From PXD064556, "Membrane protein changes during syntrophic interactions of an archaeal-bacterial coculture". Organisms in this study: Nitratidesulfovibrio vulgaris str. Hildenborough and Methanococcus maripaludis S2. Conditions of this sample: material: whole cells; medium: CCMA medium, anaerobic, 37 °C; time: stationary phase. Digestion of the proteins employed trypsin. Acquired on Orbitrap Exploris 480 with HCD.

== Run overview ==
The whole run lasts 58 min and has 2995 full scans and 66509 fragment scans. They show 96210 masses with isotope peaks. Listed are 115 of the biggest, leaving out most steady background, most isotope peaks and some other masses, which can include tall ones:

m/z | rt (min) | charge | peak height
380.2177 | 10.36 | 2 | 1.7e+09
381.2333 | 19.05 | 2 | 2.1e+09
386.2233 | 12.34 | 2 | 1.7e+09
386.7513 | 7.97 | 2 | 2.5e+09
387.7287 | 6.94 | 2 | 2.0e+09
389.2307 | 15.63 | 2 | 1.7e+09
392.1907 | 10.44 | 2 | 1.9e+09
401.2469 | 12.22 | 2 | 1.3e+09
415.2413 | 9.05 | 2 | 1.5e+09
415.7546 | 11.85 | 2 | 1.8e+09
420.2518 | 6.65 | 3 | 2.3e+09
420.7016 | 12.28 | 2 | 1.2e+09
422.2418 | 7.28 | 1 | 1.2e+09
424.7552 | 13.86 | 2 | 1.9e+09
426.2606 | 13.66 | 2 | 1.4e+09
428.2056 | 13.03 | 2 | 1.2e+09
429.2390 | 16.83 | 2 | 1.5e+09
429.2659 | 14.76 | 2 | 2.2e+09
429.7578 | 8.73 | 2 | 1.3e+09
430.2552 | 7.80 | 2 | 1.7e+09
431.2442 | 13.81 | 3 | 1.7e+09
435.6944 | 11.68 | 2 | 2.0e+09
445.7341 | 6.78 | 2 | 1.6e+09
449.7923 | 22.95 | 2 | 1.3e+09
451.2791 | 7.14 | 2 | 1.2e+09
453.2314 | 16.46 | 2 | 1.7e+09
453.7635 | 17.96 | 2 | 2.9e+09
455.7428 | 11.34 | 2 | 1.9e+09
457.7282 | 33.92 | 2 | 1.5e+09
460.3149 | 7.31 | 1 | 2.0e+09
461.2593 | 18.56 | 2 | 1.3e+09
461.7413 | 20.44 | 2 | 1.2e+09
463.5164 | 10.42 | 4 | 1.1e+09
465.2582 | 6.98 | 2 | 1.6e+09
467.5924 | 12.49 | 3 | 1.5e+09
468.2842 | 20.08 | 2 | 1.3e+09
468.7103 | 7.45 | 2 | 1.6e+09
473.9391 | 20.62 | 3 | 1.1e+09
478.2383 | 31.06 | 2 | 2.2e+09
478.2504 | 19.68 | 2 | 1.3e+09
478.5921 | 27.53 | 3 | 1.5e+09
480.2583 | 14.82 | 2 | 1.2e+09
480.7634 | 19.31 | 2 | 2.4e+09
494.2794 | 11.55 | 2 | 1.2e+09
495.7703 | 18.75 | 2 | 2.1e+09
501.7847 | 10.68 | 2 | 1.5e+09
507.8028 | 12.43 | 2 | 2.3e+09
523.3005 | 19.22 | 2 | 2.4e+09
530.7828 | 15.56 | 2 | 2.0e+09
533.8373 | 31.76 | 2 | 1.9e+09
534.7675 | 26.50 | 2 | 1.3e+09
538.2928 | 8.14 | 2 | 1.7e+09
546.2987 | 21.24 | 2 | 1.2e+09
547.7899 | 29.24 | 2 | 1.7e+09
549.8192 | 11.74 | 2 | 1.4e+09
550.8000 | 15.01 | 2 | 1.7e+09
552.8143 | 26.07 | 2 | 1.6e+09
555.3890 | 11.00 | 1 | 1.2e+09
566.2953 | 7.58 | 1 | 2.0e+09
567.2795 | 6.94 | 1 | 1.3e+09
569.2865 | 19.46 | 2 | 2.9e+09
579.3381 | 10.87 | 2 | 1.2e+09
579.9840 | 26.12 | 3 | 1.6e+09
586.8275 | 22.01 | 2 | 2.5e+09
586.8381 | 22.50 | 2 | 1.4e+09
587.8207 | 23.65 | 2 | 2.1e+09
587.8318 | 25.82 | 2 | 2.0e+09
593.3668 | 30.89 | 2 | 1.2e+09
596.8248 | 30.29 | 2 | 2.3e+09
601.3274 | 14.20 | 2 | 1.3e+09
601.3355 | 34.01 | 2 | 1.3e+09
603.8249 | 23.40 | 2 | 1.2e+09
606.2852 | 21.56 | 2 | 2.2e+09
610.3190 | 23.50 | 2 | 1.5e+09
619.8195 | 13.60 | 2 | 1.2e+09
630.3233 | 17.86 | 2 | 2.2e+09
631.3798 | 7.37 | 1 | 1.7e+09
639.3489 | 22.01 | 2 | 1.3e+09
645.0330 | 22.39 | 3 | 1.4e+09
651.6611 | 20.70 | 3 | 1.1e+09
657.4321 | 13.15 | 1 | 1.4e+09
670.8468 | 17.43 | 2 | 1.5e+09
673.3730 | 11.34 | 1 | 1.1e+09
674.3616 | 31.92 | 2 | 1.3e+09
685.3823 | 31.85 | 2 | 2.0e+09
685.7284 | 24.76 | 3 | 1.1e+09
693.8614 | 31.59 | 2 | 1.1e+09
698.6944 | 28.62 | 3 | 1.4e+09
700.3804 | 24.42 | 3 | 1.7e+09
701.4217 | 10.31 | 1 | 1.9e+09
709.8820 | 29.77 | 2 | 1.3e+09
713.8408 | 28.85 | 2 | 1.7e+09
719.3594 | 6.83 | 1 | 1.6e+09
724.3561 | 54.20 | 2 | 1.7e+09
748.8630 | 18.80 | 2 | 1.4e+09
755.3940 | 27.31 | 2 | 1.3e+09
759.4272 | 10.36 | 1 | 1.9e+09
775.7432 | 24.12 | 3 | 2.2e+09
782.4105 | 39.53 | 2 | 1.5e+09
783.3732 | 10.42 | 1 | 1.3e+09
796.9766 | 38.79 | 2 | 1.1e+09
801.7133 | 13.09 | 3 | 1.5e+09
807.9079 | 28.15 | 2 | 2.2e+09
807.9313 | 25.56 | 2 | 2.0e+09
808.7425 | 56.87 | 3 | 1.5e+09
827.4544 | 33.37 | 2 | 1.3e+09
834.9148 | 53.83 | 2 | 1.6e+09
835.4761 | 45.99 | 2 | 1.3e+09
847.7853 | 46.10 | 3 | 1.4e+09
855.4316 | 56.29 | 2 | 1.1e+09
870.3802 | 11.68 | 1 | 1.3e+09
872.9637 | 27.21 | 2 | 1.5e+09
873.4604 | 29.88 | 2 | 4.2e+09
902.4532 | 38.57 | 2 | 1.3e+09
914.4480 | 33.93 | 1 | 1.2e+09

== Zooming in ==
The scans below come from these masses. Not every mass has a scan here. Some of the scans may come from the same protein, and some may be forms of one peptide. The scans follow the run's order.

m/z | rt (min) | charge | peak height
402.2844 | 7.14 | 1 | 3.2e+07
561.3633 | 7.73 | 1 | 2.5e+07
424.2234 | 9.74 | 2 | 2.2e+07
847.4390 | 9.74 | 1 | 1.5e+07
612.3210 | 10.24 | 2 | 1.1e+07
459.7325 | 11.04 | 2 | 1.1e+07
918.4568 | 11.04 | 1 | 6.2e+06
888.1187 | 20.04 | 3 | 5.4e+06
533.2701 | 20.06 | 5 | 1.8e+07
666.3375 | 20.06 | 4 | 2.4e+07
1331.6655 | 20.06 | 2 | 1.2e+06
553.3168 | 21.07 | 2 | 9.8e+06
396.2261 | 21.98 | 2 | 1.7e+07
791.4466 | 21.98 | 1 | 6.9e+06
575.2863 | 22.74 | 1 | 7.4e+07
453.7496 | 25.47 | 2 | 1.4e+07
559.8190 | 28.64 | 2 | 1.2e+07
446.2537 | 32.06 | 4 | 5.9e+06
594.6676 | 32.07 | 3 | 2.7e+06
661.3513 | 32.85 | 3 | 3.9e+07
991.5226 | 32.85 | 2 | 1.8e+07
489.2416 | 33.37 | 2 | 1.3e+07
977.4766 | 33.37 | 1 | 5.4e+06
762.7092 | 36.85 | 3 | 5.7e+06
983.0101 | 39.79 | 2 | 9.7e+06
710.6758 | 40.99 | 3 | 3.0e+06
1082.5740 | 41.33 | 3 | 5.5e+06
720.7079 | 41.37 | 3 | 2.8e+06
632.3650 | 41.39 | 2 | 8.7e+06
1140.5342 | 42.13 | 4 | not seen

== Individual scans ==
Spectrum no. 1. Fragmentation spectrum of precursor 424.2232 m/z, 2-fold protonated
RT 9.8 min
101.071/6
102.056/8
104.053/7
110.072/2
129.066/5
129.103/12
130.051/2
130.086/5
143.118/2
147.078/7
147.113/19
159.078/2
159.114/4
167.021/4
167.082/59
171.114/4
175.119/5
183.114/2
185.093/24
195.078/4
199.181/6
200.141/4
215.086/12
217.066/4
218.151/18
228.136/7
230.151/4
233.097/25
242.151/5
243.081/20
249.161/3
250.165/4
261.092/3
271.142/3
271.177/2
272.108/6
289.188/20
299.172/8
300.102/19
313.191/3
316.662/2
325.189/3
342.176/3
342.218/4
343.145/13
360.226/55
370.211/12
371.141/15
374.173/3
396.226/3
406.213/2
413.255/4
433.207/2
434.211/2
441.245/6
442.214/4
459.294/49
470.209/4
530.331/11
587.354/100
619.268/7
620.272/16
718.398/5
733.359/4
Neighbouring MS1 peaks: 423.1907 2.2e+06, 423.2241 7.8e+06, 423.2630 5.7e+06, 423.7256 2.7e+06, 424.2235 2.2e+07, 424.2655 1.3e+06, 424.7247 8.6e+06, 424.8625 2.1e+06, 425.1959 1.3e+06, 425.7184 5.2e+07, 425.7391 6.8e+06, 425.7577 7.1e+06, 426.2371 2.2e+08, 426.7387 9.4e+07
Peak assignments: 101.071 GA-CO internal, 102.056 a1, 104.053 Imm-M, 129.066 GA internal, 129.103 y1-H2O, 130.086 y1-NH3, 143.118 AV-CO internal, 147.113 y1, 171.114 AV internal, 200.141 y2-H2O, 218.151 y2, 228.136 GAV internal, 230.151 y5(2+), 233.097 a2, 242.151 AVA internal, 243.081 b2-H2O, 261.092 b2, 271.177 y3-H2O, 289.188 y3, 299.172 GAVA internal, 300.102 b3-H2O, 313.191 AVAA internal, 342.218 y4-H2O, 360.226 y4, 371.141 b4-H2O, 459.294 y5, 470.209 b5-H2O, 530.331 y6, 587.354 y7, 718.398 y8
Possible sequences:
* EMGAVAAAK - 0.99
Source protein: Cysteine-rich domain protein (DVU_1783, Q72B55, Nitratidesulfovibrio vulgaris)

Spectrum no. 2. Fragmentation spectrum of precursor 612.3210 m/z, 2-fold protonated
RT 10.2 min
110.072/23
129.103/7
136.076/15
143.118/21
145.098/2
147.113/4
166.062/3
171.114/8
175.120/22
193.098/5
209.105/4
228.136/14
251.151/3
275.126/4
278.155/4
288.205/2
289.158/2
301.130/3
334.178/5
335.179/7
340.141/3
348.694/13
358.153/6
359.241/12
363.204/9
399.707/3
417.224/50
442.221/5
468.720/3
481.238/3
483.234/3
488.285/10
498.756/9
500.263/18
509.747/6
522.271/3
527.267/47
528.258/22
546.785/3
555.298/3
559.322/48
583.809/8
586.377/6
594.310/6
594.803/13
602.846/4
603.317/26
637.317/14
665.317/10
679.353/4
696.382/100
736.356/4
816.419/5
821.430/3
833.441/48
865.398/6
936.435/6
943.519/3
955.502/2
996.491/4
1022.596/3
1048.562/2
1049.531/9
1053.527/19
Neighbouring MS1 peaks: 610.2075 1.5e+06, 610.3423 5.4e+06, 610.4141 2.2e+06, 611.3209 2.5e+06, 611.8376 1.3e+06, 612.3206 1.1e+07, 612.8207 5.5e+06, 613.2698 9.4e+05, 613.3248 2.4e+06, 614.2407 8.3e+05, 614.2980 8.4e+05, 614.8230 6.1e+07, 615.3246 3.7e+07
Peak assignments: 110.072 Imm-H, 136.076 Imm-Y, 143.118 a2, 171.114 b2, 175.120 y1, 209.105 HA internal, 228.136 b3, 275.126 HH internal, 288.205 y2, 301.130 YH internal, 334.178 IGY internal, 348.694 y6(2+), 358.153 GYH internal, 359.241 y3, 417.224 y7(2+), 468.720 b9(2+), 488.285 y4, 498.756 y8(2+), 500.263 a5, 527.267 y9(2+), 528.258 b5, 559.322 y5, 583.809 y10(2+), 603.317 parent-H2O(2+), 665.317 b6, 679.353 y6-NH3, 696.382 y6, 736.356 b7, 816.419 y7-NH3, 833.441 y7, 865.398 b8, 936.435 b9, 1053.527 y9
Possible sequences:
* GIGYHHAEALR - 0.99
Source protein: 3-octaprenyl-4-hydroxybenzoate carboxy-lyase family protein (DVU_2320, Q729N0, Nitratidesulfovibrio vulgaris)

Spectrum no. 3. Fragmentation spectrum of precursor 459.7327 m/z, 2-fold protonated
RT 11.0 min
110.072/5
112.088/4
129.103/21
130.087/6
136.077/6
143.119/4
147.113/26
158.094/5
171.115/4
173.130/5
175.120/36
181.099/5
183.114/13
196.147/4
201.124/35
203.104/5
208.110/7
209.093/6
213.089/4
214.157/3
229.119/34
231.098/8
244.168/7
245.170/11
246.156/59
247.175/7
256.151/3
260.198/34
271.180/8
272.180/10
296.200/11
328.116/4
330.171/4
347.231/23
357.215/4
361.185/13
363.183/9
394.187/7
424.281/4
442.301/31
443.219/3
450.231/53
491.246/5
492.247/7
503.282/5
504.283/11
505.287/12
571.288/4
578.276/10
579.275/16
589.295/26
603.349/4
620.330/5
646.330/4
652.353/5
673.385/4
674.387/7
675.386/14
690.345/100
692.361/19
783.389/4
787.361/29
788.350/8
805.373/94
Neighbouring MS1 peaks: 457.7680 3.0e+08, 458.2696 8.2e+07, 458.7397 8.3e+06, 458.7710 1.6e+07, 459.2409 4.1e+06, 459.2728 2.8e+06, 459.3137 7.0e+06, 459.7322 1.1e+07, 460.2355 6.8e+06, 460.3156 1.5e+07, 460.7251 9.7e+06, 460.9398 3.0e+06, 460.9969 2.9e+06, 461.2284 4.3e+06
Peak assignments: 112.088 Imm-R-NH3, 158.094 y1-NH3, 175.120 y1, 201.124 a2, 203.104 TE-CO internal, 213.089 TE-H2O internal, 229.119 b2, 231.098 TE internal, 246.156 y2, 330.171 b3, 361.185 y3, 394.187 y7-H2O(2+), 571.288 y5-H2O, 589.295 y5, 690.345 y6, 787.361 y7-H2O, 788.350 y7-NH3, 805.373 y7
Possible sequences:
* IDTEVDAR - 0.99
Source protein: 3-octaprenyl-4-hydroxybenzoate carboxy-lyase family protein (DVU_2320, Q729N0, Nitratidesulfovibrio vulgaris)

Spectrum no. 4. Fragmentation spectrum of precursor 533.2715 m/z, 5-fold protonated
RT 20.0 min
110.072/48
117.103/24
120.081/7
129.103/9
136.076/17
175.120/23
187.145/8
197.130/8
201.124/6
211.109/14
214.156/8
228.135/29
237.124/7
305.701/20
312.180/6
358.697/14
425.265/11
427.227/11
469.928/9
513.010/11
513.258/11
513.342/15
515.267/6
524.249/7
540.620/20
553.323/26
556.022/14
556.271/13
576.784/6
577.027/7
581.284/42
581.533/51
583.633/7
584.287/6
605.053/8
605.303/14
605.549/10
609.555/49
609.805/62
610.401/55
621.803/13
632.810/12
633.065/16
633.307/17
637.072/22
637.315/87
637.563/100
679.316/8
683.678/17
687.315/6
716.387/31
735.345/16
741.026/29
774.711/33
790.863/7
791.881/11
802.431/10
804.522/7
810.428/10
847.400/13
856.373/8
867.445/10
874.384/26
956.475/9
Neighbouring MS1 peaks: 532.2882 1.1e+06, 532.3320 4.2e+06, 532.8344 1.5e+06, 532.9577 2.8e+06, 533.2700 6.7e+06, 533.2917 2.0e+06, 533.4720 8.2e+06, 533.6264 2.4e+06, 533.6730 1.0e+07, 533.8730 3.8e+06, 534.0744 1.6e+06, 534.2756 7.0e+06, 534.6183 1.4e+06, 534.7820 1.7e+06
Peak assignments: 110.072 Imm-H, 136.076 Imm-Y, 175.120 y1, 211.109 b2-NH3, 228.135 b2, 312.180 y2, 358.697 y5(2+), 425.265 y3, 427.227 y6(2+), 469.928 y11(3+), 540.620 y13(3+), 553.323 y4, 583.633 y14(3+), 683.678 y16(3+), 716.387 y5, 741.026 y18(3+), 774.711 y19(3+), 810.428 y13(2+), 956.475 y15(2+)
Possible sequences:
* VQLTGDHYEPDREVGLHYQIHR - 0.99
Source protein: 3-octaprenyl-4-hydroxybenzoate carboxy-lyase family protein (DVU_2320, Q729N0, Nitratidesulfovibrio vulgaris)

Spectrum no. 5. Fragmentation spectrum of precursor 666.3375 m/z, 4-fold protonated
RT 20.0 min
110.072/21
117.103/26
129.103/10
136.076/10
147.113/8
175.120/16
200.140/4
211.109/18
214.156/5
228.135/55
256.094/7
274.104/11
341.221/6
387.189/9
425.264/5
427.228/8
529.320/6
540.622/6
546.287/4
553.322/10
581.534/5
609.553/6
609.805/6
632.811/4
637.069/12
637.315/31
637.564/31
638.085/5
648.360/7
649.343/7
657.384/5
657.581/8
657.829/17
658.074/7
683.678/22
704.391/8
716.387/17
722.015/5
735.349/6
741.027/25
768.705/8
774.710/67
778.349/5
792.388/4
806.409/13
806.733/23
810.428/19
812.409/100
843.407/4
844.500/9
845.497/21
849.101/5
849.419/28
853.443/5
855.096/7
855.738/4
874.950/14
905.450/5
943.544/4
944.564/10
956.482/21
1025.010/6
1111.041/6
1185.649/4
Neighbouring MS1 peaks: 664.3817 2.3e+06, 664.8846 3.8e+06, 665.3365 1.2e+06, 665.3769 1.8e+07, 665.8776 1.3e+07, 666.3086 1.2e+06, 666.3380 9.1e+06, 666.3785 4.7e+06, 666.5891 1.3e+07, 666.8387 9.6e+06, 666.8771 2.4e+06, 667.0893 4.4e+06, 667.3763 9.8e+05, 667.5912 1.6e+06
The same neutral mass as scan 4, at another charge and at about the same time. The peaks in common include scan 4's y5, y6(2+), y13(2+), y13(3+), y15(2+), y16(3+), y18(3+) and y19(3+).
Peak assignments: 110.072 Imm-H, 136.076 Imm-Y, 175.120 y1, 200.140 a2, 211.109 b2-NH3, 228.135 b2, 256.094 TGD-H2O internal, 274.104 TGD internal, 341.221 b3, 387.189 LTGD internal, 425.264 y3, 427.228 y6(2+), 540.622 y13(3+), 553.322 y4, 609.553 y20(4+), 609.805 y20(4+) 13C, 683.678 y16(3+), 704.391 y11(2+), 716.387 y5, 722.015 y17(3+), 741.027 y18(3+), 774.710 y19(3+), 810.428 y13(2+), 812.409 y20(3+), 853.443 y6, 855.096 y21(3+), 874.950 y14(2+), 905.450 b16(2+), 956.482 y15(2+), 1025.010 y16(2+), 1111.041 y18(2+)
Possible sequences:
* VQLTGDHYEPDREVGLHYQIHR - 0.99
Source protein: 3-octaprenyl-4-hydroxybenzoate carboxy-lyase family protein (DVU_2320, Q729N0, Nitratidesulfovibrio vulgaris)

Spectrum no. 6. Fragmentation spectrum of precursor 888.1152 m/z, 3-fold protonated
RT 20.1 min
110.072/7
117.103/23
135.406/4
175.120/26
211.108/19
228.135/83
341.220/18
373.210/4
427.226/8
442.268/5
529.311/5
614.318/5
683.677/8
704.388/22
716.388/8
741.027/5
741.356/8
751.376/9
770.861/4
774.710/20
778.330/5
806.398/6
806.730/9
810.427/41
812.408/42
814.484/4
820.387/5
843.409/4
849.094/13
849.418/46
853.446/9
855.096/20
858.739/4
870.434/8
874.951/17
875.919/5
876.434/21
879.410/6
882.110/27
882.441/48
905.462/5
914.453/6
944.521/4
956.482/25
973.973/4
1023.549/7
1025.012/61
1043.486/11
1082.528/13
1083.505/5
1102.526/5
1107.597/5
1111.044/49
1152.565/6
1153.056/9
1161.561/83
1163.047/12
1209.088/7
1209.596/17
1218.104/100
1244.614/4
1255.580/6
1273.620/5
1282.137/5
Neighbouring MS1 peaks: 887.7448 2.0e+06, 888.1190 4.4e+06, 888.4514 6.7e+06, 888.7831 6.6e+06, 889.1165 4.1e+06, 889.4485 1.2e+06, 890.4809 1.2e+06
Same neutral mass as scan 4, at another charge and at about the same time. Recurring here: that scan's b2, y1, y5, y6(2+), y13(2+), y15(2+) and y19(3+).
Peak assignments: 110.072 Imm-H, 175.120 y1, 211.108 b2-NH3, 228.135 b2, 341.220 b3, 427.226 y6(2+), 442.268 b4, 614.318 b6, 704.388 y11(2+), 716.388 y5, 751.376 b7, 770.861 b13(2+), 774.710 y19(3+), 810.427 y13(2+), 812.408 y20(3+), 820.387 b14(2+), 853.446 y6, 855.096 y21(3+), 874.951 y14(2+), 882.110 parent-H2O(3+), 882.441 parent-NH3(3+), 956.482 y15(2+), 973.973 b17(2+), 1023.549 y8, 1025.012 y16(2+), 1043.486 b9, 1082.528 y17(2+), 1102.526 y18-NH3(2+), 1111.044 y18(2+), 1152.565 y19-H2O(2+), 1153.056 y19-NH3(2+), 1161.561 y19(2+), 1209.088 y20-H2O(2+), 1209.596 y20-NH3(2+), 1218.104 y20(2+), 1244.614 b21(2+), 1273.620 y21-NH3(2+), 1282.137 y21(2+)
Possible sequences:
* VQLTGDHYEPDREVGLHYQIHR - 0.99
Source protein: 3-octaprenyl-4-hydroxybenzoate carboxy-lyase family protein (DVU_2320, Q729N0, Nitratidesulfovibrio vulgaris)

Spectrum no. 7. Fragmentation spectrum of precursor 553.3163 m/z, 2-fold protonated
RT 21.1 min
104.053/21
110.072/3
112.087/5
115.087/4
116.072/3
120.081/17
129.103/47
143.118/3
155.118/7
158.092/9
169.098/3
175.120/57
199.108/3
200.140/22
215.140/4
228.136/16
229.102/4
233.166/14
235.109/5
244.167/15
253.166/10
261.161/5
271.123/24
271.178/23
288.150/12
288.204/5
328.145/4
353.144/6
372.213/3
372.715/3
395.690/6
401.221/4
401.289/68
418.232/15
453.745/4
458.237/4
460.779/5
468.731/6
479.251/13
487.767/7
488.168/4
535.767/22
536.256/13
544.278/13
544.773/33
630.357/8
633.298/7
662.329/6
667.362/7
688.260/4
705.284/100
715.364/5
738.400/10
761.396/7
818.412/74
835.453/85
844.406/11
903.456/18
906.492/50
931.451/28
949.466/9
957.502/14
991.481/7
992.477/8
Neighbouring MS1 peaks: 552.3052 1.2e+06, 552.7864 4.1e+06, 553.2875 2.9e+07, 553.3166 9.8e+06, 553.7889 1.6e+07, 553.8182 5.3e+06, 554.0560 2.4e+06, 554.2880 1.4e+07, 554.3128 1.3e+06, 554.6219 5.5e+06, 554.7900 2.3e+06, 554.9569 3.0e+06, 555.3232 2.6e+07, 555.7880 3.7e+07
Peak assignments: 104.053 Imm-M, 112.087 Imm-R-NH3, 120.081 Imm-F, 158.092 y1-NH3, 175.120 y1, 200.140 b2, 253.166 b3-H2O, 271.178 b3, 418.232 y7(2+), 453.745 y8(2+), 667.362 y5, 738.400 y6, 835.453 y7, 906.492 y8
Possible sequences:
* AKAPAMLFTR - 0.99
Source protein: 3-octaprenyl-4-hydroxybenzoate carboxy-lyase family protein (DVU_2320, Q729N0, Nitratidesulfovibrio vulgaris)

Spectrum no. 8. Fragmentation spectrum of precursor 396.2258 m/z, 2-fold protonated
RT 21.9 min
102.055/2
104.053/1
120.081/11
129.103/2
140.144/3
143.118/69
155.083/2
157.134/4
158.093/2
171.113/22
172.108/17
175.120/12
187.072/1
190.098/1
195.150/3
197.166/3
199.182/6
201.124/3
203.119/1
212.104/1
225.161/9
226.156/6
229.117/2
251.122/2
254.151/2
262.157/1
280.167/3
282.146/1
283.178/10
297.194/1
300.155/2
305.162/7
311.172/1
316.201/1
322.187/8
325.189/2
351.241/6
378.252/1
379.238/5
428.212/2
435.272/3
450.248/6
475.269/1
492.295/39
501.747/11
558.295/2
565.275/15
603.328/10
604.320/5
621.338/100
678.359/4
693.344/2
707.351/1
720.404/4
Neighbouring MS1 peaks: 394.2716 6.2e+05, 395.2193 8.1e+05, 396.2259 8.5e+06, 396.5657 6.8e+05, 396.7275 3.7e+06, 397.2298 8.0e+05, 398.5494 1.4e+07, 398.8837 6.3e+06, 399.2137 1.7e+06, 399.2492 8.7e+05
Peak assignments: 102.055 Imm-E, 120.081 Imm-F, 143.118 a2, 158.093 y1-NH3, 171.113 b2, 175.120 y1, 187.072 EG internal, 201.124 VE-CO internal, 229.117 VE internal, 282.146 b3-H2O, 300.155 b3, 305.162 y2-NH3, 311.172 y5(2+), 322.187 y2, 435.272 y3, 475.269 y4-NH3, 492.295 y4, 603.328 y5-H2O, 621.338 y5, 720.404 y6
Possible sequences:
* AVEGIFR - 0.99
Source protein: 3-octaprenyl-4-hydroxybenzoate carboxy-lyase family protein (DVU_2320, Q729N0, Nitratidesulfovibrio vulgaris)

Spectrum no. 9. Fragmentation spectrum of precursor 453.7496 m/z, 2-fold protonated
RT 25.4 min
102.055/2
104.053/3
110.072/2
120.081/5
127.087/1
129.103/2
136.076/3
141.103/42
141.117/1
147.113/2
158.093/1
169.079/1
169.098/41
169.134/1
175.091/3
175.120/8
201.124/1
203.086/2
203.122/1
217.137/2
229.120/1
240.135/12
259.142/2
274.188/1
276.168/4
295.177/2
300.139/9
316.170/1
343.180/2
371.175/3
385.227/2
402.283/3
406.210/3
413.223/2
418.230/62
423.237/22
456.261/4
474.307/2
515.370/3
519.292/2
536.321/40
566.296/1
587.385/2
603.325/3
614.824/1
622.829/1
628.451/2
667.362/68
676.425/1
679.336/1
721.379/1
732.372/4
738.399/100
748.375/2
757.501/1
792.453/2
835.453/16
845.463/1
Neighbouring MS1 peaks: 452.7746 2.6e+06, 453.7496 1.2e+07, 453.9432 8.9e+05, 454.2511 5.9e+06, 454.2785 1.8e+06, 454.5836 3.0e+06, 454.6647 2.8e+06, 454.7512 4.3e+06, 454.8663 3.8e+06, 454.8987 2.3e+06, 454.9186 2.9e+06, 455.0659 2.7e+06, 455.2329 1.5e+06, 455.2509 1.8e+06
Against scan 7, this peptide measures about 199.13 Da lighter. The peaks in common include scan 7's y1, y5, y6, y7 and y7(2+).
Peak assignments: 104.053 Imm-M, 120.081 Imm-F, 141.103 a2, 158.093 y1-NH3, 169.098 b2, 175.091 AM-CO internal, 175.120 y1, 203.086 AM internal, 240.135 b3, 259.142 y2-NH3, 276.168 y2, 300.139 PAM internal, 316.170 AML internal, 343.180 a4, 371.175 b4, 406.210 y3-NH3, 413.223 PAML internal, 418.230 y7(2+), 423.237 y3, 519.292 y4-NH3, 536.321 y4, 667.362 y5, 721.379 y6-NH3, 732.372 b7, 738.399 y6, 835.453 y7
Possible sequences:
* APAMLFTR - 0.99
Source protein: 3-octaprenyl-4-hydroxybenzoate carboxy-lyase family protein (DVU_2320, Q729N0, Nitratidesulfovibrio vulgaris)
Likely interfering peptide: AREVFELLVRK, 3+, precursor 453.95. Ions: 147.113 y1, 402.283 y3, 456.261 b4, 515.370 y4, 603.325 b5, 628.451 y5, 757.501 y6

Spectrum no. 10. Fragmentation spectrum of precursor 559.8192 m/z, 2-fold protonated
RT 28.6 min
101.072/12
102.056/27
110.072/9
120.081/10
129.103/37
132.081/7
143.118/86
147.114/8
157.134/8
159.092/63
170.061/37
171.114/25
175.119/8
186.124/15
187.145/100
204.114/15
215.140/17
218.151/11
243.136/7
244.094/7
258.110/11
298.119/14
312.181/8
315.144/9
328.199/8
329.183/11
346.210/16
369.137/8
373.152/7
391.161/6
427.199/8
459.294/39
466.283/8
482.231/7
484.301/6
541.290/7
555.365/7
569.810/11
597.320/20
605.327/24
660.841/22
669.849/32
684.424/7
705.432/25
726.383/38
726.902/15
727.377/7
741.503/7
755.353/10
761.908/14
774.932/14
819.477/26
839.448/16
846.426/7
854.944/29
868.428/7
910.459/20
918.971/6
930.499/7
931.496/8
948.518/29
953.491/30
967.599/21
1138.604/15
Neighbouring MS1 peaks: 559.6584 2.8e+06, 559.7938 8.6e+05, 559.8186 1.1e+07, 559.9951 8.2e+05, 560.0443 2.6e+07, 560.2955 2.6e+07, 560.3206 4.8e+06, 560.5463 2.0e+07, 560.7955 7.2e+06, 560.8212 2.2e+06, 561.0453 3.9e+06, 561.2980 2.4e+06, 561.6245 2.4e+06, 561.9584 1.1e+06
Peak assignments: 101.072 Imm-Q, 102.056 Imm-E, 120.081 Imm-F, 129.103 y1-H2O, 143.118 a2, 147.114 y1, 171.114 b2, 218.151 y2, 328.199 y3-H2O, 329.183 y3-NH3, 346.210 y3, 373.152 ENF-H2O internal, 391.161 ENF internal, 459.294 y4, 705.432 y6, 819.477 y7, 931.496 y8-NH3, 948.518 y8
Possible sequences:
* GIENFVIQAK - 0.99
Source protein: Tryptophan synthase alpha chain (trpA, Q6LYI9, Methanococcus maripaludis)
Likely interfering peptide: TIWQGEAIEAGKNLEMYRK, 4+, precursor 560.04. Ions: 215.140 b2, 597.320 y4, 839.448 y6, 953.491 y7, 1138.604 y9

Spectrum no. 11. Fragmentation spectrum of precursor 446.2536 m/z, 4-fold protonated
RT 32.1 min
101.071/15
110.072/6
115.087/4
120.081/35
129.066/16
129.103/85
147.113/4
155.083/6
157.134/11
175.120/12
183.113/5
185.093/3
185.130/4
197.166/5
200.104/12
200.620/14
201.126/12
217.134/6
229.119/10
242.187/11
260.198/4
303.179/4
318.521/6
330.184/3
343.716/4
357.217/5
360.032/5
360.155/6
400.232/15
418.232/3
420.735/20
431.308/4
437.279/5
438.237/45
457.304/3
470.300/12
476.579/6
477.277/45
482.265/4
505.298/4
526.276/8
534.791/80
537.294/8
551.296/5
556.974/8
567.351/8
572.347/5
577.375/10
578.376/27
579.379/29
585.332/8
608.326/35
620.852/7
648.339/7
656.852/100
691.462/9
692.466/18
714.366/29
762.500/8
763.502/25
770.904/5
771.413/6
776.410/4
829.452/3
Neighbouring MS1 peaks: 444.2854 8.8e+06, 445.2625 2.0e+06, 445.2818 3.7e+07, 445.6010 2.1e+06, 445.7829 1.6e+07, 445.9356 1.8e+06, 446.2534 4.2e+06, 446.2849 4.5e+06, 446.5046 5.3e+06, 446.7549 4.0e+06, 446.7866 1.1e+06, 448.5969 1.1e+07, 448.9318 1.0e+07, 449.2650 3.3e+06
Peak assignments: 101.071 Imm-Q, 110.072 Imm-H, 120.081 Imm-F, 175.120 y1, 200.620 y3(2+), 201.126 ID-CO internal, 229.119 ID internal, 242.187 b2, 303.179 y2, 318.521 y7(3+), 357.217 KID internal, 360.155 DPF internal, 400.232 y3, 420.735 y6(2+), 438.237 y10(3+), 470.300 b4, 476.579 y11(3+), 477.277 y7(2+), 526.276 y8-NH3(2+), 534.791 y8(2+), 537.294 y4, 556.974 y13(3+), 567.351 b5, 608.326 y9(2+), 648.339 y10-NH3(2+), 656.852 y10(2+), 714.366 y11(2+), 770.904 y12(2+), 771.413 y12(2+) 13C, 776.410 PFDLFR internal, 829.452 b7
Possible sequences:
* LKIDPFDLFRHPQR - 0.99
Source protein: 3-octaprenyl-4-hydroxybenzoate carboxy-lyase family protein (DVU_2320, Q729N0, Nitratidesulfovibrio vulgaris)

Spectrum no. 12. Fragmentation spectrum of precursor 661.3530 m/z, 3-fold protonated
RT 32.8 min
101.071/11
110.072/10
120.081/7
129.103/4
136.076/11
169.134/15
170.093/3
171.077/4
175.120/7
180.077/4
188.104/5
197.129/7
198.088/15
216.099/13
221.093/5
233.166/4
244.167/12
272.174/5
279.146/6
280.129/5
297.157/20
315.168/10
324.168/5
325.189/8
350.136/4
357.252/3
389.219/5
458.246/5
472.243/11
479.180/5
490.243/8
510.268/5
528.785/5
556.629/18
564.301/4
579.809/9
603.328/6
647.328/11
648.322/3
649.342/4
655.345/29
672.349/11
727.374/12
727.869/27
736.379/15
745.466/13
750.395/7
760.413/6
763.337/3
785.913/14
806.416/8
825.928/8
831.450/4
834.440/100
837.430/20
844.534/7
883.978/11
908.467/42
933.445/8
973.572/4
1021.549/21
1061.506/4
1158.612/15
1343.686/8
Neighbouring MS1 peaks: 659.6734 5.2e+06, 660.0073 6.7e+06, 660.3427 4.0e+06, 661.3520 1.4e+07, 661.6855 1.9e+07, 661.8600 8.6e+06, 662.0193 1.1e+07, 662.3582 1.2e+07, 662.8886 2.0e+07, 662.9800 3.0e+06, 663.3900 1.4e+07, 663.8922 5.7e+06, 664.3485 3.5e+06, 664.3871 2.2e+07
Peak assignments: 101.071 a1, 110.072 Imm-H, 120.081 Imm-F, 169.134 VP-CO internal, 175.120 y1, 188.104 a2, 197.129 VP internal, 198.088 b2-H2O, 216.099 b2, 297.157 b3-H2O, 315.168 b3, 325.189 PVQ internal, 472.243 b9-H2O(2+), 490.243 y3, 510.268 PVQGQ internal, 528.785 b10-H2O(2+), 556.629 y14(3+), 564.301 b11-H2O(2+), 579.809 y9(2+), 603.328 y4, 647.328 PVQGQH internal, 655.345 parent-H2O(3+), 672.349 y11(2+), 727.374 y12-H2O(2+), 727.869 y12-NH3(2+), 736.379 y12(2+), 750.395 y5, 785.913 y13(2+), 806.416 b8-H2O, 825.928 y14-NH3(2+), 834.440 y14(2+), 837.430 y6, 883.978 y15(2+), 908.467 y7, 1021.549 y8, 1158.612 y9, 1343.686 y11
Possible sequences:
* QSVPVQGQHLASFLWER - 0.99
Source protein: Cysteine-rich domain protein (DVU_1783, Q72B55, Nitratidesulfovibrio vulgaris)
Likely interfering peptide: YGEEVGAFIIPK, 2+, precursor 661.86. Ions: 221.093 b2, 244.167 y2, 350.136 b3, 357.252 y3, 479.180 b4, 745.466 y7, 844.534 y8, 973.572 y9

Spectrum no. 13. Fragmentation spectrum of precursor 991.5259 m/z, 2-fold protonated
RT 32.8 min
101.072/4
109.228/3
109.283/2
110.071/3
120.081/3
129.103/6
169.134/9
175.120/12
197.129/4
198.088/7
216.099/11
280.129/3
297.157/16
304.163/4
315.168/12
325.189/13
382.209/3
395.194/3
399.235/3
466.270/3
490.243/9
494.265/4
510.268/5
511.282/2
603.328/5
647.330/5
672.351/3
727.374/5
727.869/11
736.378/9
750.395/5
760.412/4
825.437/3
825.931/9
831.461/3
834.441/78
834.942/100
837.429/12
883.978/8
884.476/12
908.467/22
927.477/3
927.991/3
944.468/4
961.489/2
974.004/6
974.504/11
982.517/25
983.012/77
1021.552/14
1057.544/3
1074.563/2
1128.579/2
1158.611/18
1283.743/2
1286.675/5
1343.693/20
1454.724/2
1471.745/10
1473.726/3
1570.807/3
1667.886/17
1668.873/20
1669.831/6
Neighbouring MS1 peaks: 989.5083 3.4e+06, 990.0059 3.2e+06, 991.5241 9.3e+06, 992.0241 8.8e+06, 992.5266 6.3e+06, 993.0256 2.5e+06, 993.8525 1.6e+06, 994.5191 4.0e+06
The same neutral mass as scan 12, in a different charge state and at about the same time. Shared peaks include that scan's y7, y8, y9, y11, y11(2+), y12(2+), y14(2+) and y15(2+).
Peak assignments: 101.072 a1, 110.071 Imm-H, 120.081 Imm-F, 169.134 VP-CO internal, 175.120 y1, 197.129 VP internal, 198.088 b2-H2O, 216.099 b2, 297.157 b3-H2O, 304.163 y2, 315.168 b3, 325.189 PVQ internal, 382.209 PVQG internal, 395.194 b4-NH3, 490.243 y3, 494.265 b5-NH3, 510.268 PVQGQ internal, 603.328 y4, 647.330 PVQGQH internal, 672.351 y11(2+), 727.374 y12-H2O(2+), 727.869 y12-NH3(2+), 736.378 y12(2+), 750.395 y5, 825.437 y14-H2O(2+), 825.931 y14-NH3(2+), 834.441 y14(2+), 834.942 y14(2+) 13C, 837.429 y6, 883.978 y15(2+), 884.476 y15(2+) 13C, 908.467 y7, 944.468 b9-NH3, 961.489 b9, 982.517 parent-H2O(2+), 983.012 parent-NH3(2+), 1021.552 y8, 1057.544 b10-NH3, 1128.579 b11-NH3, 1158.611 y9, 1286.675 y10, 1343.693 y11, 1454.724 y12-NH3, 1471.745 y12, 1570.807 y13, 1667.886 y14
Possible sequences:
* QSVPVQGQHLASFLWER - 0.99
Source protein: Cysteine-rich domain protein (DVU_1783, Q72B55, Nitratidesulfovibrio vulgaris)

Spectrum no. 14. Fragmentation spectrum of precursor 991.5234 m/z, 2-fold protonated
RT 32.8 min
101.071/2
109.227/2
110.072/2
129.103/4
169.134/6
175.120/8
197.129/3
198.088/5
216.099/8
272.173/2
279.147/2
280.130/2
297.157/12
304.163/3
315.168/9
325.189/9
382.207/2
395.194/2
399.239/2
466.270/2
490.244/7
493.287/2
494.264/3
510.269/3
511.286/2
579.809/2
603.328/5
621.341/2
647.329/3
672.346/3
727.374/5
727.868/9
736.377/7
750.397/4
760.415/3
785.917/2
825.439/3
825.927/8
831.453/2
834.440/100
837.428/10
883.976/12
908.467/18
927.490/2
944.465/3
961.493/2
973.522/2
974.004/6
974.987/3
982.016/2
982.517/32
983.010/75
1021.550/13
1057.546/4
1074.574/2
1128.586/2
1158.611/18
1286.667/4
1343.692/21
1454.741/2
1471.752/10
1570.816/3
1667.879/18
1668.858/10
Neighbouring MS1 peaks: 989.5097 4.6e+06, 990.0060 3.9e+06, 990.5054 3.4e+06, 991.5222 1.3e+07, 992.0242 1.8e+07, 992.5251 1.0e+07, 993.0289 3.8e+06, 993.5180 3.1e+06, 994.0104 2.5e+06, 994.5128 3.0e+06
Same neutral mass as scan 12, at another charge and at about the same time. Shared peaks include scan 12's y9, y9(2+), y11, y11(2+), y12(2+), y13(2+), y14(2+) and y15(2+).
Peak assignments: 101.071 a1, 110.072 Imm-H, 169.134 VP-CO internal, 175.120 y1, 197.129 VP internal, 198.088 b2-H2O, 216.099 b2, 297.157 b3-H2O, 304.163 y2, 315.168 b3, 325.189 PVQ internal, 382.207 PVQG internal, 395.194 b4-NH3, 490.244 y3, 494.264 b5-NH3, 510.269 PVQGQ internal, 511.286 b5, 579.809 y9(2+), 603.328 y4, 621.341 b6-H2O, 647.329 PVQGQH internal, 672.346 y11(2+), 727.374 y12-H2O(2+), 727.868 y12-NH3(2+), 736.377 y12(2+), 750.397 y5, 785.917 y13(2+), 825.439 y14-H2O(2+), 825.927 y14-NH3(2+), 834.440 y14(2+), 837.428 y6, 883.976 y15(2+), 908.467 y7, 927.490 y16(2+), 944.465 b9-NH3, 961.493 b9, 982.517 parent-H2O(2+), 983.010 parent-NH3(2+), 1021.550 y8, 1057.546 b10-NH3, 1074.574 b10, 1128.586 b11-NH3, 1158.611 y9, 1286.667 y10, 1343.692 y11, 1471.752 y12, 1570.816 y13, 1667.879 y14
Possible sequences:
* QSVPVQGQHLASFLWER - 0.99
Source protein: Cysteine-rich domain protein (DVU_1783, Q72B55, Nitratidesulfovibrio vulgaris)

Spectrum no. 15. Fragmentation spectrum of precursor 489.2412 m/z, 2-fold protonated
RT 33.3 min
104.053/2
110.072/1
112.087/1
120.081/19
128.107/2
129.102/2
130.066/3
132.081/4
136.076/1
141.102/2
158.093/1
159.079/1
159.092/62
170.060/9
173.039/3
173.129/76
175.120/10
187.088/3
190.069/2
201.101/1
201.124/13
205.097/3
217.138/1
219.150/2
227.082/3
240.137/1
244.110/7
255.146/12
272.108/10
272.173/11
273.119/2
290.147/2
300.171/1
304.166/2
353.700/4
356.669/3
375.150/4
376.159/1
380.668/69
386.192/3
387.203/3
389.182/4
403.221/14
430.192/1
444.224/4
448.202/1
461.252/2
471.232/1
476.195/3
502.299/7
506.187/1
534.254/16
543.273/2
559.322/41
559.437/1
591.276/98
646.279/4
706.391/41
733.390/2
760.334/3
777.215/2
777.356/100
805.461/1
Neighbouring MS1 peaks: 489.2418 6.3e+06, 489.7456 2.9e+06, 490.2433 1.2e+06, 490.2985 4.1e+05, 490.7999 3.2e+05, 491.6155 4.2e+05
Peak assignments: 104.053 Imm-M, 112.087 Imm-R-NH3, 158.093 y1-NH3, 159.092 Imm-W, 173.129 a2, 175.120 y1, 201.124 b2, 244.110 WG internal, 255.146 y2-NH3, 272.173 y2, 300.171 LW internal, 375.150 WGM internal, 380.668 y6-NH3(2+), 387.203 b3, 389.182 y6(2+), 444.224 b4, 534.254 y4, 591.276 y5, 760.334 y6-NH3, 777.356 y6
Possible sequences:
* SLWGMMPR - 0.99
Source protein: 3-octaprenyl-4-hydroxybenzoate carboxy-lyase family protein (DVU_2320, Q729N0, Nitratidesulfovibrio vulgaris)

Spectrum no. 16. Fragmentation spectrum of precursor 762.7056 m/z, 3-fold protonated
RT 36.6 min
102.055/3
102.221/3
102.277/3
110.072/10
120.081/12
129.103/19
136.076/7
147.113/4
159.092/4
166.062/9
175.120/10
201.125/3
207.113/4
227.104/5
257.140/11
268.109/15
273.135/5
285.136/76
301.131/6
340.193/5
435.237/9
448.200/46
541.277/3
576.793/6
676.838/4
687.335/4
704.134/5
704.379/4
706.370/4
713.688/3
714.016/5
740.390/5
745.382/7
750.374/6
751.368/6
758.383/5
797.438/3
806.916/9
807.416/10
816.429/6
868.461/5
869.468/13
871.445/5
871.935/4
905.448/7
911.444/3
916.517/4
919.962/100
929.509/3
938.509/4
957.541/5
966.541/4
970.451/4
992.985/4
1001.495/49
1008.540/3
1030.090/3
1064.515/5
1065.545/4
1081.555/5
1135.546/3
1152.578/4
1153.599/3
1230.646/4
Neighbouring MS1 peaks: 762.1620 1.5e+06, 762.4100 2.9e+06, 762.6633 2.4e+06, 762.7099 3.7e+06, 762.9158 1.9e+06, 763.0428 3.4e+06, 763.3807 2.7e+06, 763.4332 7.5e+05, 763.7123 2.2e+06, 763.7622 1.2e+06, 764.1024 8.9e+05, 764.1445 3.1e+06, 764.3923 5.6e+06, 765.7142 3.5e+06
Peak assignments: 102.055 Imm-E, 110.072 Imm-H, 120.081 Imm-F, 136.076 Imm-Y, 175.120 y1, 227.104 PE internal, 257.140 a2, 273.135 b4(2+), 285.136 b2, 301.131 HY internal, 435.237 y6(2+), 448.200 b3, 541.277 y8(2+), 576.793 y9(2+), 676.838 y11(2+), 687.335 PELFAE internal, 713.688 y17(3+), 714.016 y17(3+) 13C, 750.374 y12(2+), 806.916 y13(2+), 807.416 y13(2+) 13C, 869.468 y6, 871.445 y14(2+), 911.444 y15-NH3(2+), 919.962 y15(2+), 992.985 y16-NH3(2+), 1001.495 y16(2+), 1064.515 y8-NH3, 1081.555 y8, 1135.546 y9-NH3, 1152.578 y9
Possible sequences:
* FHYPELFAEAPDYFEVRR - 0.99
Source protein: Cysteine-rich domain protein (DVU_1783, Q72B55, Nitratidesulfovibrio vulgaris)

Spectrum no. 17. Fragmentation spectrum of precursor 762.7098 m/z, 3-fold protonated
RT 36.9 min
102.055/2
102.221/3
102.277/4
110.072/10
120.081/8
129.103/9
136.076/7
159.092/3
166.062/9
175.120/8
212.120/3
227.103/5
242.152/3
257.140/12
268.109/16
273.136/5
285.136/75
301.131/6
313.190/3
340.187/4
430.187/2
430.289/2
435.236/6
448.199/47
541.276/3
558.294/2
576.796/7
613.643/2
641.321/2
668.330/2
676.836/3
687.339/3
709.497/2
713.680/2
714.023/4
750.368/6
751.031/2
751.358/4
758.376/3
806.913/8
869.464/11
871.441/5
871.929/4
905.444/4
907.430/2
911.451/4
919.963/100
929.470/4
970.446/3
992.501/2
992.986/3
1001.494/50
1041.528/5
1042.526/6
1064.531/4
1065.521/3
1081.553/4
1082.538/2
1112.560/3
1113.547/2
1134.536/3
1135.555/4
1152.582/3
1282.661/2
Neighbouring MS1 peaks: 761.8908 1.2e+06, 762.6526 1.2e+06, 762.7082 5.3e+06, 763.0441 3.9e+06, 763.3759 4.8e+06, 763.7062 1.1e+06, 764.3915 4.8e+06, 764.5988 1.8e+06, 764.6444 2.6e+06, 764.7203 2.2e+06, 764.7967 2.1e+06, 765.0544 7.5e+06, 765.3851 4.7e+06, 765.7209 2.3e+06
Same precursor as scan 16 and at about the same time. Recurring here: that scan's y9(2+), y11(2+), y12(2+), y13(2+), y14(2+), y15(2+), y16(2+) and y17(3+).
Peak assignments: 102.055 Imm-E, 110.072 Imm-H, 120.081 Imm-F, 136.076 Imm-Y, 175.120 y1, 227.103 PE internal, 257.140 a2, 273.136 HY-CO internal, 285.136 b2, 301.131 HY internal, 340.187 PEL internal, 430.187 b3-H2O, 430.289 y3, 435.236 y6(2+), 448.199 b3, 541.276 y8(2+), 558.294 PELFA internal, 576.796 y9(2+), 613.643 y15(3+), 641.321 y10(2+), 668.330 y11-NH3(2+), 676.836 y11(2+), 687.339 PELFAE internal, 713.680 y17(3+), 750.368 y12(2+), 806.913 y13(2+), 869.464 y6, 871.441 y14(2+), 911.451 y15-NH3(2+), 919.963 y15(2+), 992.986 y16-NH3(2+), 1001.494 y16(2+), 1064.531 y8-NH3, 1081.553 y8, 1134.536 b9, 1135.555 y9-NH3, 1152.582 y9
Possible sequences:
* FHYPELFAEAPDYFEVRR - 0.99
Source protein: Cysteine-rich domain protein (DVU_1783, Q72B55, Nitratidesulfovibrio vulgaris)

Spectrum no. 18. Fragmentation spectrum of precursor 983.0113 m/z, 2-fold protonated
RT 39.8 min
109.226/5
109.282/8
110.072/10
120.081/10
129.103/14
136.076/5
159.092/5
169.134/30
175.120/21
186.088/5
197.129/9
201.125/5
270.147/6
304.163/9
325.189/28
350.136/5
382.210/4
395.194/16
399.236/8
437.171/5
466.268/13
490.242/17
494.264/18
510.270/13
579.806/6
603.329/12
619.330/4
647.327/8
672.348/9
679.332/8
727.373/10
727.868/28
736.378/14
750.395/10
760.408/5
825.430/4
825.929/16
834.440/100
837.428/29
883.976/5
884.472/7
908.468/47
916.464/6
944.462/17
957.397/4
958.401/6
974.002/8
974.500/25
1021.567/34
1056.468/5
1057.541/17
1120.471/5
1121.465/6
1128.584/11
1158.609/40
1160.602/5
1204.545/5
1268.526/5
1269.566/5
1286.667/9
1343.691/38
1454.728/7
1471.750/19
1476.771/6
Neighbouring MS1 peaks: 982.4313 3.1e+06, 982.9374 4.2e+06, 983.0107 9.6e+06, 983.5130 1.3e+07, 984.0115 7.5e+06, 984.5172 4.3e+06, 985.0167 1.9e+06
Against scan 14, the neutral mass is about 17.02 Da lighter. Shared peaks include that scan's y9(2+), y10, y11, y11(2+), y12, y12(2+), y14(2+) and y15(2+). Shifted by that mass: that scan's b5 to 494.264, b9 to 944.462, b10 to 1057.541.
Peak assignments: 110.072 Imm-H, 120.081 Imm-F, 159.092 Imm-W, 169.134 VP-CO internal, 175.120 y1, 186.088 QG internal, 197.129 VP internal, 270.147 a3, 304.163 y2, 325.189 PVQ internal, 382.210 PVQG internal, 395.194 b4, 466.268 a5, 490.242 y3, 494.264 b5, 510.270 PVQGQ internal, 579.806 y9(2+), 603.329 y4, 647.327 PVQGQH internal, 672.348 y11(2+), 727.373 y12-H2O(2+), 727.868 y12-NH3(2+), 736.378 y12(2+), 750.395 y5, 825.430 y14-H2O(2+), 825.929 y14-NH3(2+), 834.440 y14(2+), 837.428 y6, 883.976 y15(2+), 884.472 y15(2+) 13C, 908.468 y7, 916.464 a9, 944.462 b9, 974.002 parent-H2O(2+), 974.500 parent-NH3(2+), 1057.541 b10, 1128.584 b11, 1158.609 y9, 1286.667 y10, 1343.691 y11, 1454.728 y12-NH3, 1471.750 y12
Possible sequences:
* [-17.0265]-QSVPVQGQHLASFLWER - 0.99
Source protein: Cysteine-rich domain protein (DVU_1783, Q72B55, Nitratidesulfovibrio vulgaris)

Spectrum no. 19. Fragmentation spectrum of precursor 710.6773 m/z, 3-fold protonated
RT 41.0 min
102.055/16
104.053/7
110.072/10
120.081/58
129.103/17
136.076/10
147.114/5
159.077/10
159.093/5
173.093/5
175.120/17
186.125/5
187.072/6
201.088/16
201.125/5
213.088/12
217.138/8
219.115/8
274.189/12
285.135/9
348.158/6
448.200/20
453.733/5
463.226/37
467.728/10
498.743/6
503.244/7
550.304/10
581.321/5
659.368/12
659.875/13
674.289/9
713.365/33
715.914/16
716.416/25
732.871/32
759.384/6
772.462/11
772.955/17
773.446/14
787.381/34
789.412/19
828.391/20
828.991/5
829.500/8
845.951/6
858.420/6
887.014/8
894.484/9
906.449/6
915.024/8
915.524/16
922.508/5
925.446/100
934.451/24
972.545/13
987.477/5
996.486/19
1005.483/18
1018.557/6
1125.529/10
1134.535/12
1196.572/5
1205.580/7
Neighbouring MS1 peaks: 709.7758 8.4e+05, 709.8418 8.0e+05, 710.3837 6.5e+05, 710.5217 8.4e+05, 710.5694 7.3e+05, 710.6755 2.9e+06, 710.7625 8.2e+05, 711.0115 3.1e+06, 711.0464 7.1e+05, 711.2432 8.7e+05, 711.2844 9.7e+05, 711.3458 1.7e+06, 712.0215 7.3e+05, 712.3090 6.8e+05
Compared with scan 16, the neutral mass is about 156.08 Da lighter. Shared peaks include scan 16's b2, b3 and y1. Moved by the same mass, divided by the ion's charge: scan 16's y8(2+) to 463.226 (y7(2+) here), y9 to 996.486 (y8 here), y9(2+) to 498.743 (y8(2+) here).
Peak assignments: 102.055 Imm-E, 110.072 Imm-H, 120.081 Imm-F, 136.076 Imm-Y, 173.093 AE-CO internal, 175.120 y1, 201.088 AE internal, 213.088 PD internal, 219.115 FA internal, 274.189 y2, 285.135 b2, 348.158 FAE internal, 448.200 b3, 463.226 y7(2+), 467.728 b7(2+), 498.743 y8(2+), 503.244 b8(2+), 550.304 y4, 674.289 b5, 713.365 y5, 759.384 a6, 787.381 b6, 828.391 y6, 906.449 a7, 925.446 y7, 934.451 b7, 987.477 b8-H2O, 996.486 y8, 1005.483 b8, 1125.529 y9, 1134.535 b9, 1196.572 y10, 1205.580 b10
Possible sequences:
* FHYPELFAEAPDYFEVR - 0.99
Source protein: Cysteine-rich domain protein (DVU_1783, Q72B55, Nitratidesulfovibrio vulgaris)

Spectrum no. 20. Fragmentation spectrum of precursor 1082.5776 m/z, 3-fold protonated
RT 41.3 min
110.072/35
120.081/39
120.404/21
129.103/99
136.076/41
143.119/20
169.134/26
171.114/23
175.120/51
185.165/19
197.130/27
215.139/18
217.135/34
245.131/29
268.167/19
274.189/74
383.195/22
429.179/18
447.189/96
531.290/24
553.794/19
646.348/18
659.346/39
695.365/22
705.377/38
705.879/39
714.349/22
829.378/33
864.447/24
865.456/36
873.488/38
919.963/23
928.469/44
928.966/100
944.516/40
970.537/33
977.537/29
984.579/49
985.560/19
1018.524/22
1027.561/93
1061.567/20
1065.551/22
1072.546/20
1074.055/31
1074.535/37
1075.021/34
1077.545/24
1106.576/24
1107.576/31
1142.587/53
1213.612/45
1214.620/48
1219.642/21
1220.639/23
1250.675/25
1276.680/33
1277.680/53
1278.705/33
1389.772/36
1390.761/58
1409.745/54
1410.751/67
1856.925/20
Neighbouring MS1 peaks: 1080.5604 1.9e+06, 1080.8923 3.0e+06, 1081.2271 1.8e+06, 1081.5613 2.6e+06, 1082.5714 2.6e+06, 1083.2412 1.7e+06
Peak assignments: 120.081 Imm-F, 136.076 Imm-Y, 143.119 LG-CO internal, 171.114 LG internal, 175.120 y1, 197.130 b2-H2O, 215.139 b2, 217.135 PF-CO internal, 245.131 PF internal, 268.167 GIP internal, 274.189 y2, 383.195 b7(2+), 447.189 PFSD internal, 531.290 y5, 553.794 b10(2+), 659.346 y6, 705.377 y14(2+), 705.879 y14(2+) 13C, 864.447 b8, 865.456 b8 13C, 873.488 y8, 919.963 y18-NH3(2+), 928.469 y18(2+), 928.966 y18(2+) 13C, 970.537 y9, 977.537 b9, 1027.561 y10, 1106.576 b10, 1107.576 b10 13C, 1142.587 y11, 1276.680 b12, 1277.680 b12 13C, 1389.772 b13, 1409.745 y14, 1410.751 y14 13C
Possible sequences:
* TLDKYSGVIELGIPFSDPVADGPTIQAADVR selected as M+1 - 0.99
Source protein: Tryptophan synthase alpha chain (trpA, Q6LYI9, Methanococcus maripaludis)

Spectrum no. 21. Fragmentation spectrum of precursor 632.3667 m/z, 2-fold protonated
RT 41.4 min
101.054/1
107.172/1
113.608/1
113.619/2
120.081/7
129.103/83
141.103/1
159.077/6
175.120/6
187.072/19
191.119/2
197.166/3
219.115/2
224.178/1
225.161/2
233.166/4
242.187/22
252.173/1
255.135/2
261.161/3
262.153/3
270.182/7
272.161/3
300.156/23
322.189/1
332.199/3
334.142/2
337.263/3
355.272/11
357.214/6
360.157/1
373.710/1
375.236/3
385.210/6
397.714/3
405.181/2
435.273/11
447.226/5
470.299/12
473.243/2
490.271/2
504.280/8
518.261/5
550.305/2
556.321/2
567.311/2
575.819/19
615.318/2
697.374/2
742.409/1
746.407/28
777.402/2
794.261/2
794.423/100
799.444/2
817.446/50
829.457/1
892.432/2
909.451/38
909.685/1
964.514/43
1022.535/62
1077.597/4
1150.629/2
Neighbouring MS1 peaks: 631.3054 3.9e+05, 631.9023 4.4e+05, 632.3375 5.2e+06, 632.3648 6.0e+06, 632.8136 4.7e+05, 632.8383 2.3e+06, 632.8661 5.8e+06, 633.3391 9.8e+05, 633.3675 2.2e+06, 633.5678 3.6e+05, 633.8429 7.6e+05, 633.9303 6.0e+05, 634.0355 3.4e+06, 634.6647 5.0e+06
Compared with scan 11, this peptide measures about 518.27 Da lighter. The peaks in common include scan 11's b2, b4 and y1. Moved by the same mass, divided by the ion's charge: that scan's y10(2+) to 397.714 (y6(2+) here).
Peak assignments: 120.081 Imm-F, 175.120 y1, 224.178 b2-H2O, 225.161 b2-NH3, 233.166 LF-CO internal, 242.187 b2, 261.161 LF internal, 322.189 y2, 337.263 b3-H2O, 355.272 b3, 357.214 KID internal, 360.157 DPF internal, 397.714 y6(2+), 435.273 y3, 470.299 b4, 473.243 IDPF internal, 550.305 y4, 567.311 y9-NH3(2+), 575.819 y9(2+), 697.374 y5, 777.402 y6-NH3, 794.423 y6, 892.432 y7-NH3, 909.451 y7, 1022.535 y8, 1150.629 y9
Possible sequences:
* LKIDPFDLFR - 0.90
Source protein: 3-octaprenyl-4-hydroxybenzoate carboxy-lyase family protein (DVU_2320, Q729N0, Nitratidesulfovibrio vulgaris)
Likely interfering peptide: DALFAIEELSR, 2+, precursor 632.34. Ions: 187.072 b2, 262.153 y2, 300.156 b3, 375.236 y3, 447.226 b4, 504.280 y4, 518.261 b5, 746.407 y6, 817.446 y7, 964.514 y8, 1077.597 y9

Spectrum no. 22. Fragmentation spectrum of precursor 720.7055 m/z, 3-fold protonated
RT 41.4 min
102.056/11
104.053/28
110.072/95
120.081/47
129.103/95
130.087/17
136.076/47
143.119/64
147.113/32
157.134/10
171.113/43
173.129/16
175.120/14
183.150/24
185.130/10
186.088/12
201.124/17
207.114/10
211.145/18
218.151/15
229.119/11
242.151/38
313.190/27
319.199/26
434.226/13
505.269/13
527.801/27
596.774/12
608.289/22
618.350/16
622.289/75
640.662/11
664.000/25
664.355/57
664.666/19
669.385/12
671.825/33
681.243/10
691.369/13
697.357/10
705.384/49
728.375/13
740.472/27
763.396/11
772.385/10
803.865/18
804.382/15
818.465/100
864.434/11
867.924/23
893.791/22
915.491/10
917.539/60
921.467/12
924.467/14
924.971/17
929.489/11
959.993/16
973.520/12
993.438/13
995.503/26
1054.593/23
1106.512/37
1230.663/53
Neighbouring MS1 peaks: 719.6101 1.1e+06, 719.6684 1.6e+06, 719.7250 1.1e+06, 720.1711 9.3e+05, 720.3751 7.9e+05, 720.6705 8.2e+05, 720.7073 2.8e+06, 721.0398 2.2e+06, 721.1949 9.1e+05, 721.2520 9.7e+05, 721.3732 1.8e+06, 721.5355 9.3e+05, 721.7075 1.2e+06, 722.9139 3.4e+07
Peak assignments: nothing assigned
Possible sequences: no confident match

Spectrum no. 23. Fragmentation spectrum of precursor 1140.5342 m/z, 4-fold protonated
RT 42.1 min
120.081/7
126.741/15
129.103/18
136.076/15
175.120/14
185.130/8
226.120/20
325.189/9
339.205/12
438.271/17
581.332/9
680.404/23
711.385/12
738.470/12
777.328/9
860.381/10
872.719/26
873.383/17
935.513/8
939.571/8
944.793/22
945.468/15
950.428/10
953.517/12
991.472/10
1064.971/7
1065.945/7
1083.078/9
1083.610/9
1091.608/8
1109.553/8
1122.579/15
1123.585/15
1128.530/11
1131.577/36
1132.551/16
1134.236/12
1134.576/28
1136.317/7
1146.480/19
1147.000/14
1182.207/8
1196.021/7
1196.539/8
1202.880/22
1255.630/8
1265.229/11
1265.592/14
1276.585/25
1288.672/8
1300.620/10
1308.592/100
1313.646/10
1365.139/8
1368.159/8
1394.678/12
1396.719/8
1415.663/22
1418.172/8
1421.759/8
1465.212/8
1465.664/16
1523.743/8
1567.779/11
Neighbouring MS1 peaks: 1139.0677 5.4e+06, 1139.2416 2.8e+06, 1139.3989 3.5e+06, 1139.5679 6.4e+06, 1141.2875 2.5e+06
Peak assignments: 120.081 Imm-F, 136.076 Imm-Y, 175.120 y1, 325.189 PQV internal, 339.205 LPQ internal, 581.332 b5, 680.404 b6, 711.385 PQLVSW internal, 872.719 y22(3+), 935.513 b8-H2O, 953.517 b8, 1064.971 y18(2+), 1146.480 y19(2+), 1196.021 y20(2+), 1202.880 y32(3+), 1276.585 y22-CH4SO(2+), 1308.592 y22(2+), 1365.139 y23(2+), 1415.663 y24(2+), 1465.212 y25(2+)
Possible sequences:
* ELPQLVSWPMDGGGYVTLPQVYTESPDRPGFM[+15.9949]HSNMGMYR - 0.45
* ELPQLVSWPMDGGGYVTLPQVYTESPDRPGFMHSNM[+15.9949]GMYR - 0.30
* ELPQLVSWPMDGGGYVTLPQVYTESPDRPGFMHSNMGM[+15.9949]YR - 0.15
Source protein: 3-octaprenyl-4-hydroxybenzoate carboxy-lyase family protein (DVU_2320, Q729N0, Nitratidesulfovibrio vulgaris)

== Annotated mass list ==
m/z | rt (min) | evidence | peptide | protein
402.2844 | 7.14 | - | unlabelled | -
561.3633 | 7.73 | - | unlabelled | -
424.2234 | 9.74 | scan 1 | EMGAVAAAK | Cysteine-rich domain protein (Q72B55)
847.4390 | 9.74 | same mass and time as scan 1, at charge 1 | EMGAVAAAK | Cysteine-rich domain protein (Q72B55)
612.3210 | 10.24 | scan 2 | GIGYHHAEALR | 3-octaprenyl-4-hydroxybenzoate carboxy-lyase family protein (Q729N0)
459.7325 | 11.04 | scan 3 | IDTEVDAR | 3-octaprenyl-4-hydroxybenzoate carboxy-lyase family protein (Q729N0)
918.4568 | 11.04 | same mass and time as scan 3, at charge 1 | IDTEVDAR | 3-octaprenyl-4-hydroxybenzoate carboxy-lyase family protein (Q729N0)
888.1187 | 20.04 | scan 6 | VQLTGDHYEPDREVGLHYQIHR | 3-octaprenyl-4-hydroxybenzoate carboxy-lyase family protein (Q729N0)
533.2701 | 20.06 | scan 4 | VQLTGDHYEPDREVGLHYQIHR | 3-octaprenyl-4-hydroxybenzoate carboxy-lyase family protein (Q729N0)
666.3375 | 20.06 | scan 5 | VQLTGDHYEPDREVGLHYQIHR | 3-octaprenyl-4-hydroxybenzoate carboxy-lyase family protein (Q729N0)
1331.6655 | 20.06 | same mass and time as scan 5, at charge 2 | VQLTGDHYEPDREVGLHYQIHR | 3-octaprenyl-4-hydroxybenzoate carboxy-lyase family protein (Q729N0)
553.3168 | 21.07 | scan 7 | AKAPAMLFTR | 3-octaprenyl-4-hydroxybenzoate carboxy-lyase family protein (Q729N0)
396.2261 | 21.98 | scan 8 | AVEGIFR | 3-octaprenyl-4-hydroxybenzoate carboxy-lyase family protein (Q729N0)
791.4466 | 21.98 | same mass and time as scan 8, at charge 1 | AVEGIFR | 3-octaprenyl-4-hydroxybenzoate carboxy-lyase family protein (Q729N0)
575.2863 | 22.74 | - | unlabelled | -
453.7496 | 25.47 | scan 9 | APAMLFTR | 3-octaprenyl-4-hydroxybenzoate carboxy-lyase family protein (Q729N0)
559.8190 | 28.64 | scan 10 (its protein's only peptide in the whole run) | GIENFVIQAK | trpA (rests on one peptide)
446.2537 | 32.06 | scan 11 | LKIDPFDLFRHPQR | 3-octaprenyl-4-hydroxybenzoate carboxy-lyase family protein (Q729N0)
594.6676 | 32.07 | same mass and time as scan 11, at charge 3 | LKIDPFDLFRHPQR | 3-octaprenyl-4-hydroxybenzoate carboxy-lyase family protein (Q729N0)
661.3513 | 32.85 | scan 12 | QSVPVQGQHLASFLWER | Cysteine-rich domain protein (Q72B55)
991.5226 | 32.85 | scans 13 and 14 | QSVPVQGQHLASFLWER | Cysteine-rich domain protein (Q72B55)
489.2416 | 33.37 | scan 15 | SLWGMMPR | 3-octaprenyl-4-hydroxybenzoate carboxy-lyase family protein (Q729N0)
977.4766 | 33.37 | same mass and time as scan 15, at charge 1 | SLWGMMPR | 3-octaprenyl-4-hydroxybenzoate carboxy-lyase family protein (Q729N0)
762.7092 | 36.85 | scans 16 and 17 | FHYPELFAEAPDYFEVRR | Cysteine-rich domain protein (Q72B55)
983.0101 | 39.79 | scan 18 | [-17.0265]-QSVPVQGQHLASFLWER | Cysteine-rich domain protein (Q72B55)
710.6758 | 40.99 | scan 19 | FHYPELFAEAPDYFEVR | Cysteine-rich domain protein (Q72B55)
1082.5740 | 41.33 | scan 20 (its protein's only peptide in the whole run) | TLDKYSGVIELGIPFSDPVADGPTIQAADVR selected as M+1 | trpA (rests on one peptide)
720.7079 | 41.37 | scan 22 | unlabelled | -
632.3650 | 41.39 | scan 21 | LKIDPFDLFR | 3-octaprenyl-4-hydroxybenzoate carboxy-lyase family protein (Q729N0)
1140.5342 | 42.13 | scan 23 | ELPQLVSWPMDGGGYVTLPQVYTESPDRPGFM[+15.9949]HSNMGMYR (site uncertain) | 3-octaprenyl-4-hydroxybenzoate carboxy-lyase family protein (Q729N0)

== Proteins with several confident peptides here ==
- Scans 1, 12, 13, 14, 16, 17, 18 and 19: 4 peptides of Cysteine-rich domain protein (DVU_1783, Q72B55, Nitratidesulfovibrio vulgaris). These scans cover residues 94-111, 151-159 and 231-247 of its 250 residues.
- Scans 2, 3, 4, 5, 6, 7, 8, 9, 11, 15, 21 and 23: 10 peptides of 3-octaprenyl-4-hydroxybenzoate carboxy-lyase family protein (DVU_2320, Q729N0, Nitratidesulfovibrio vulgaris). These scans cover residues 22-29, 42-51, 80-100, 107-114 and 130-202 of its 612 residues.
- Scans 10 and 20: 2 peptides of Tryptophan synthase alpha chain (trpA, Q6LYI9, Methanococcus maripaludis). These scans cover residues 26-56 and 95-104 of its 258 residues.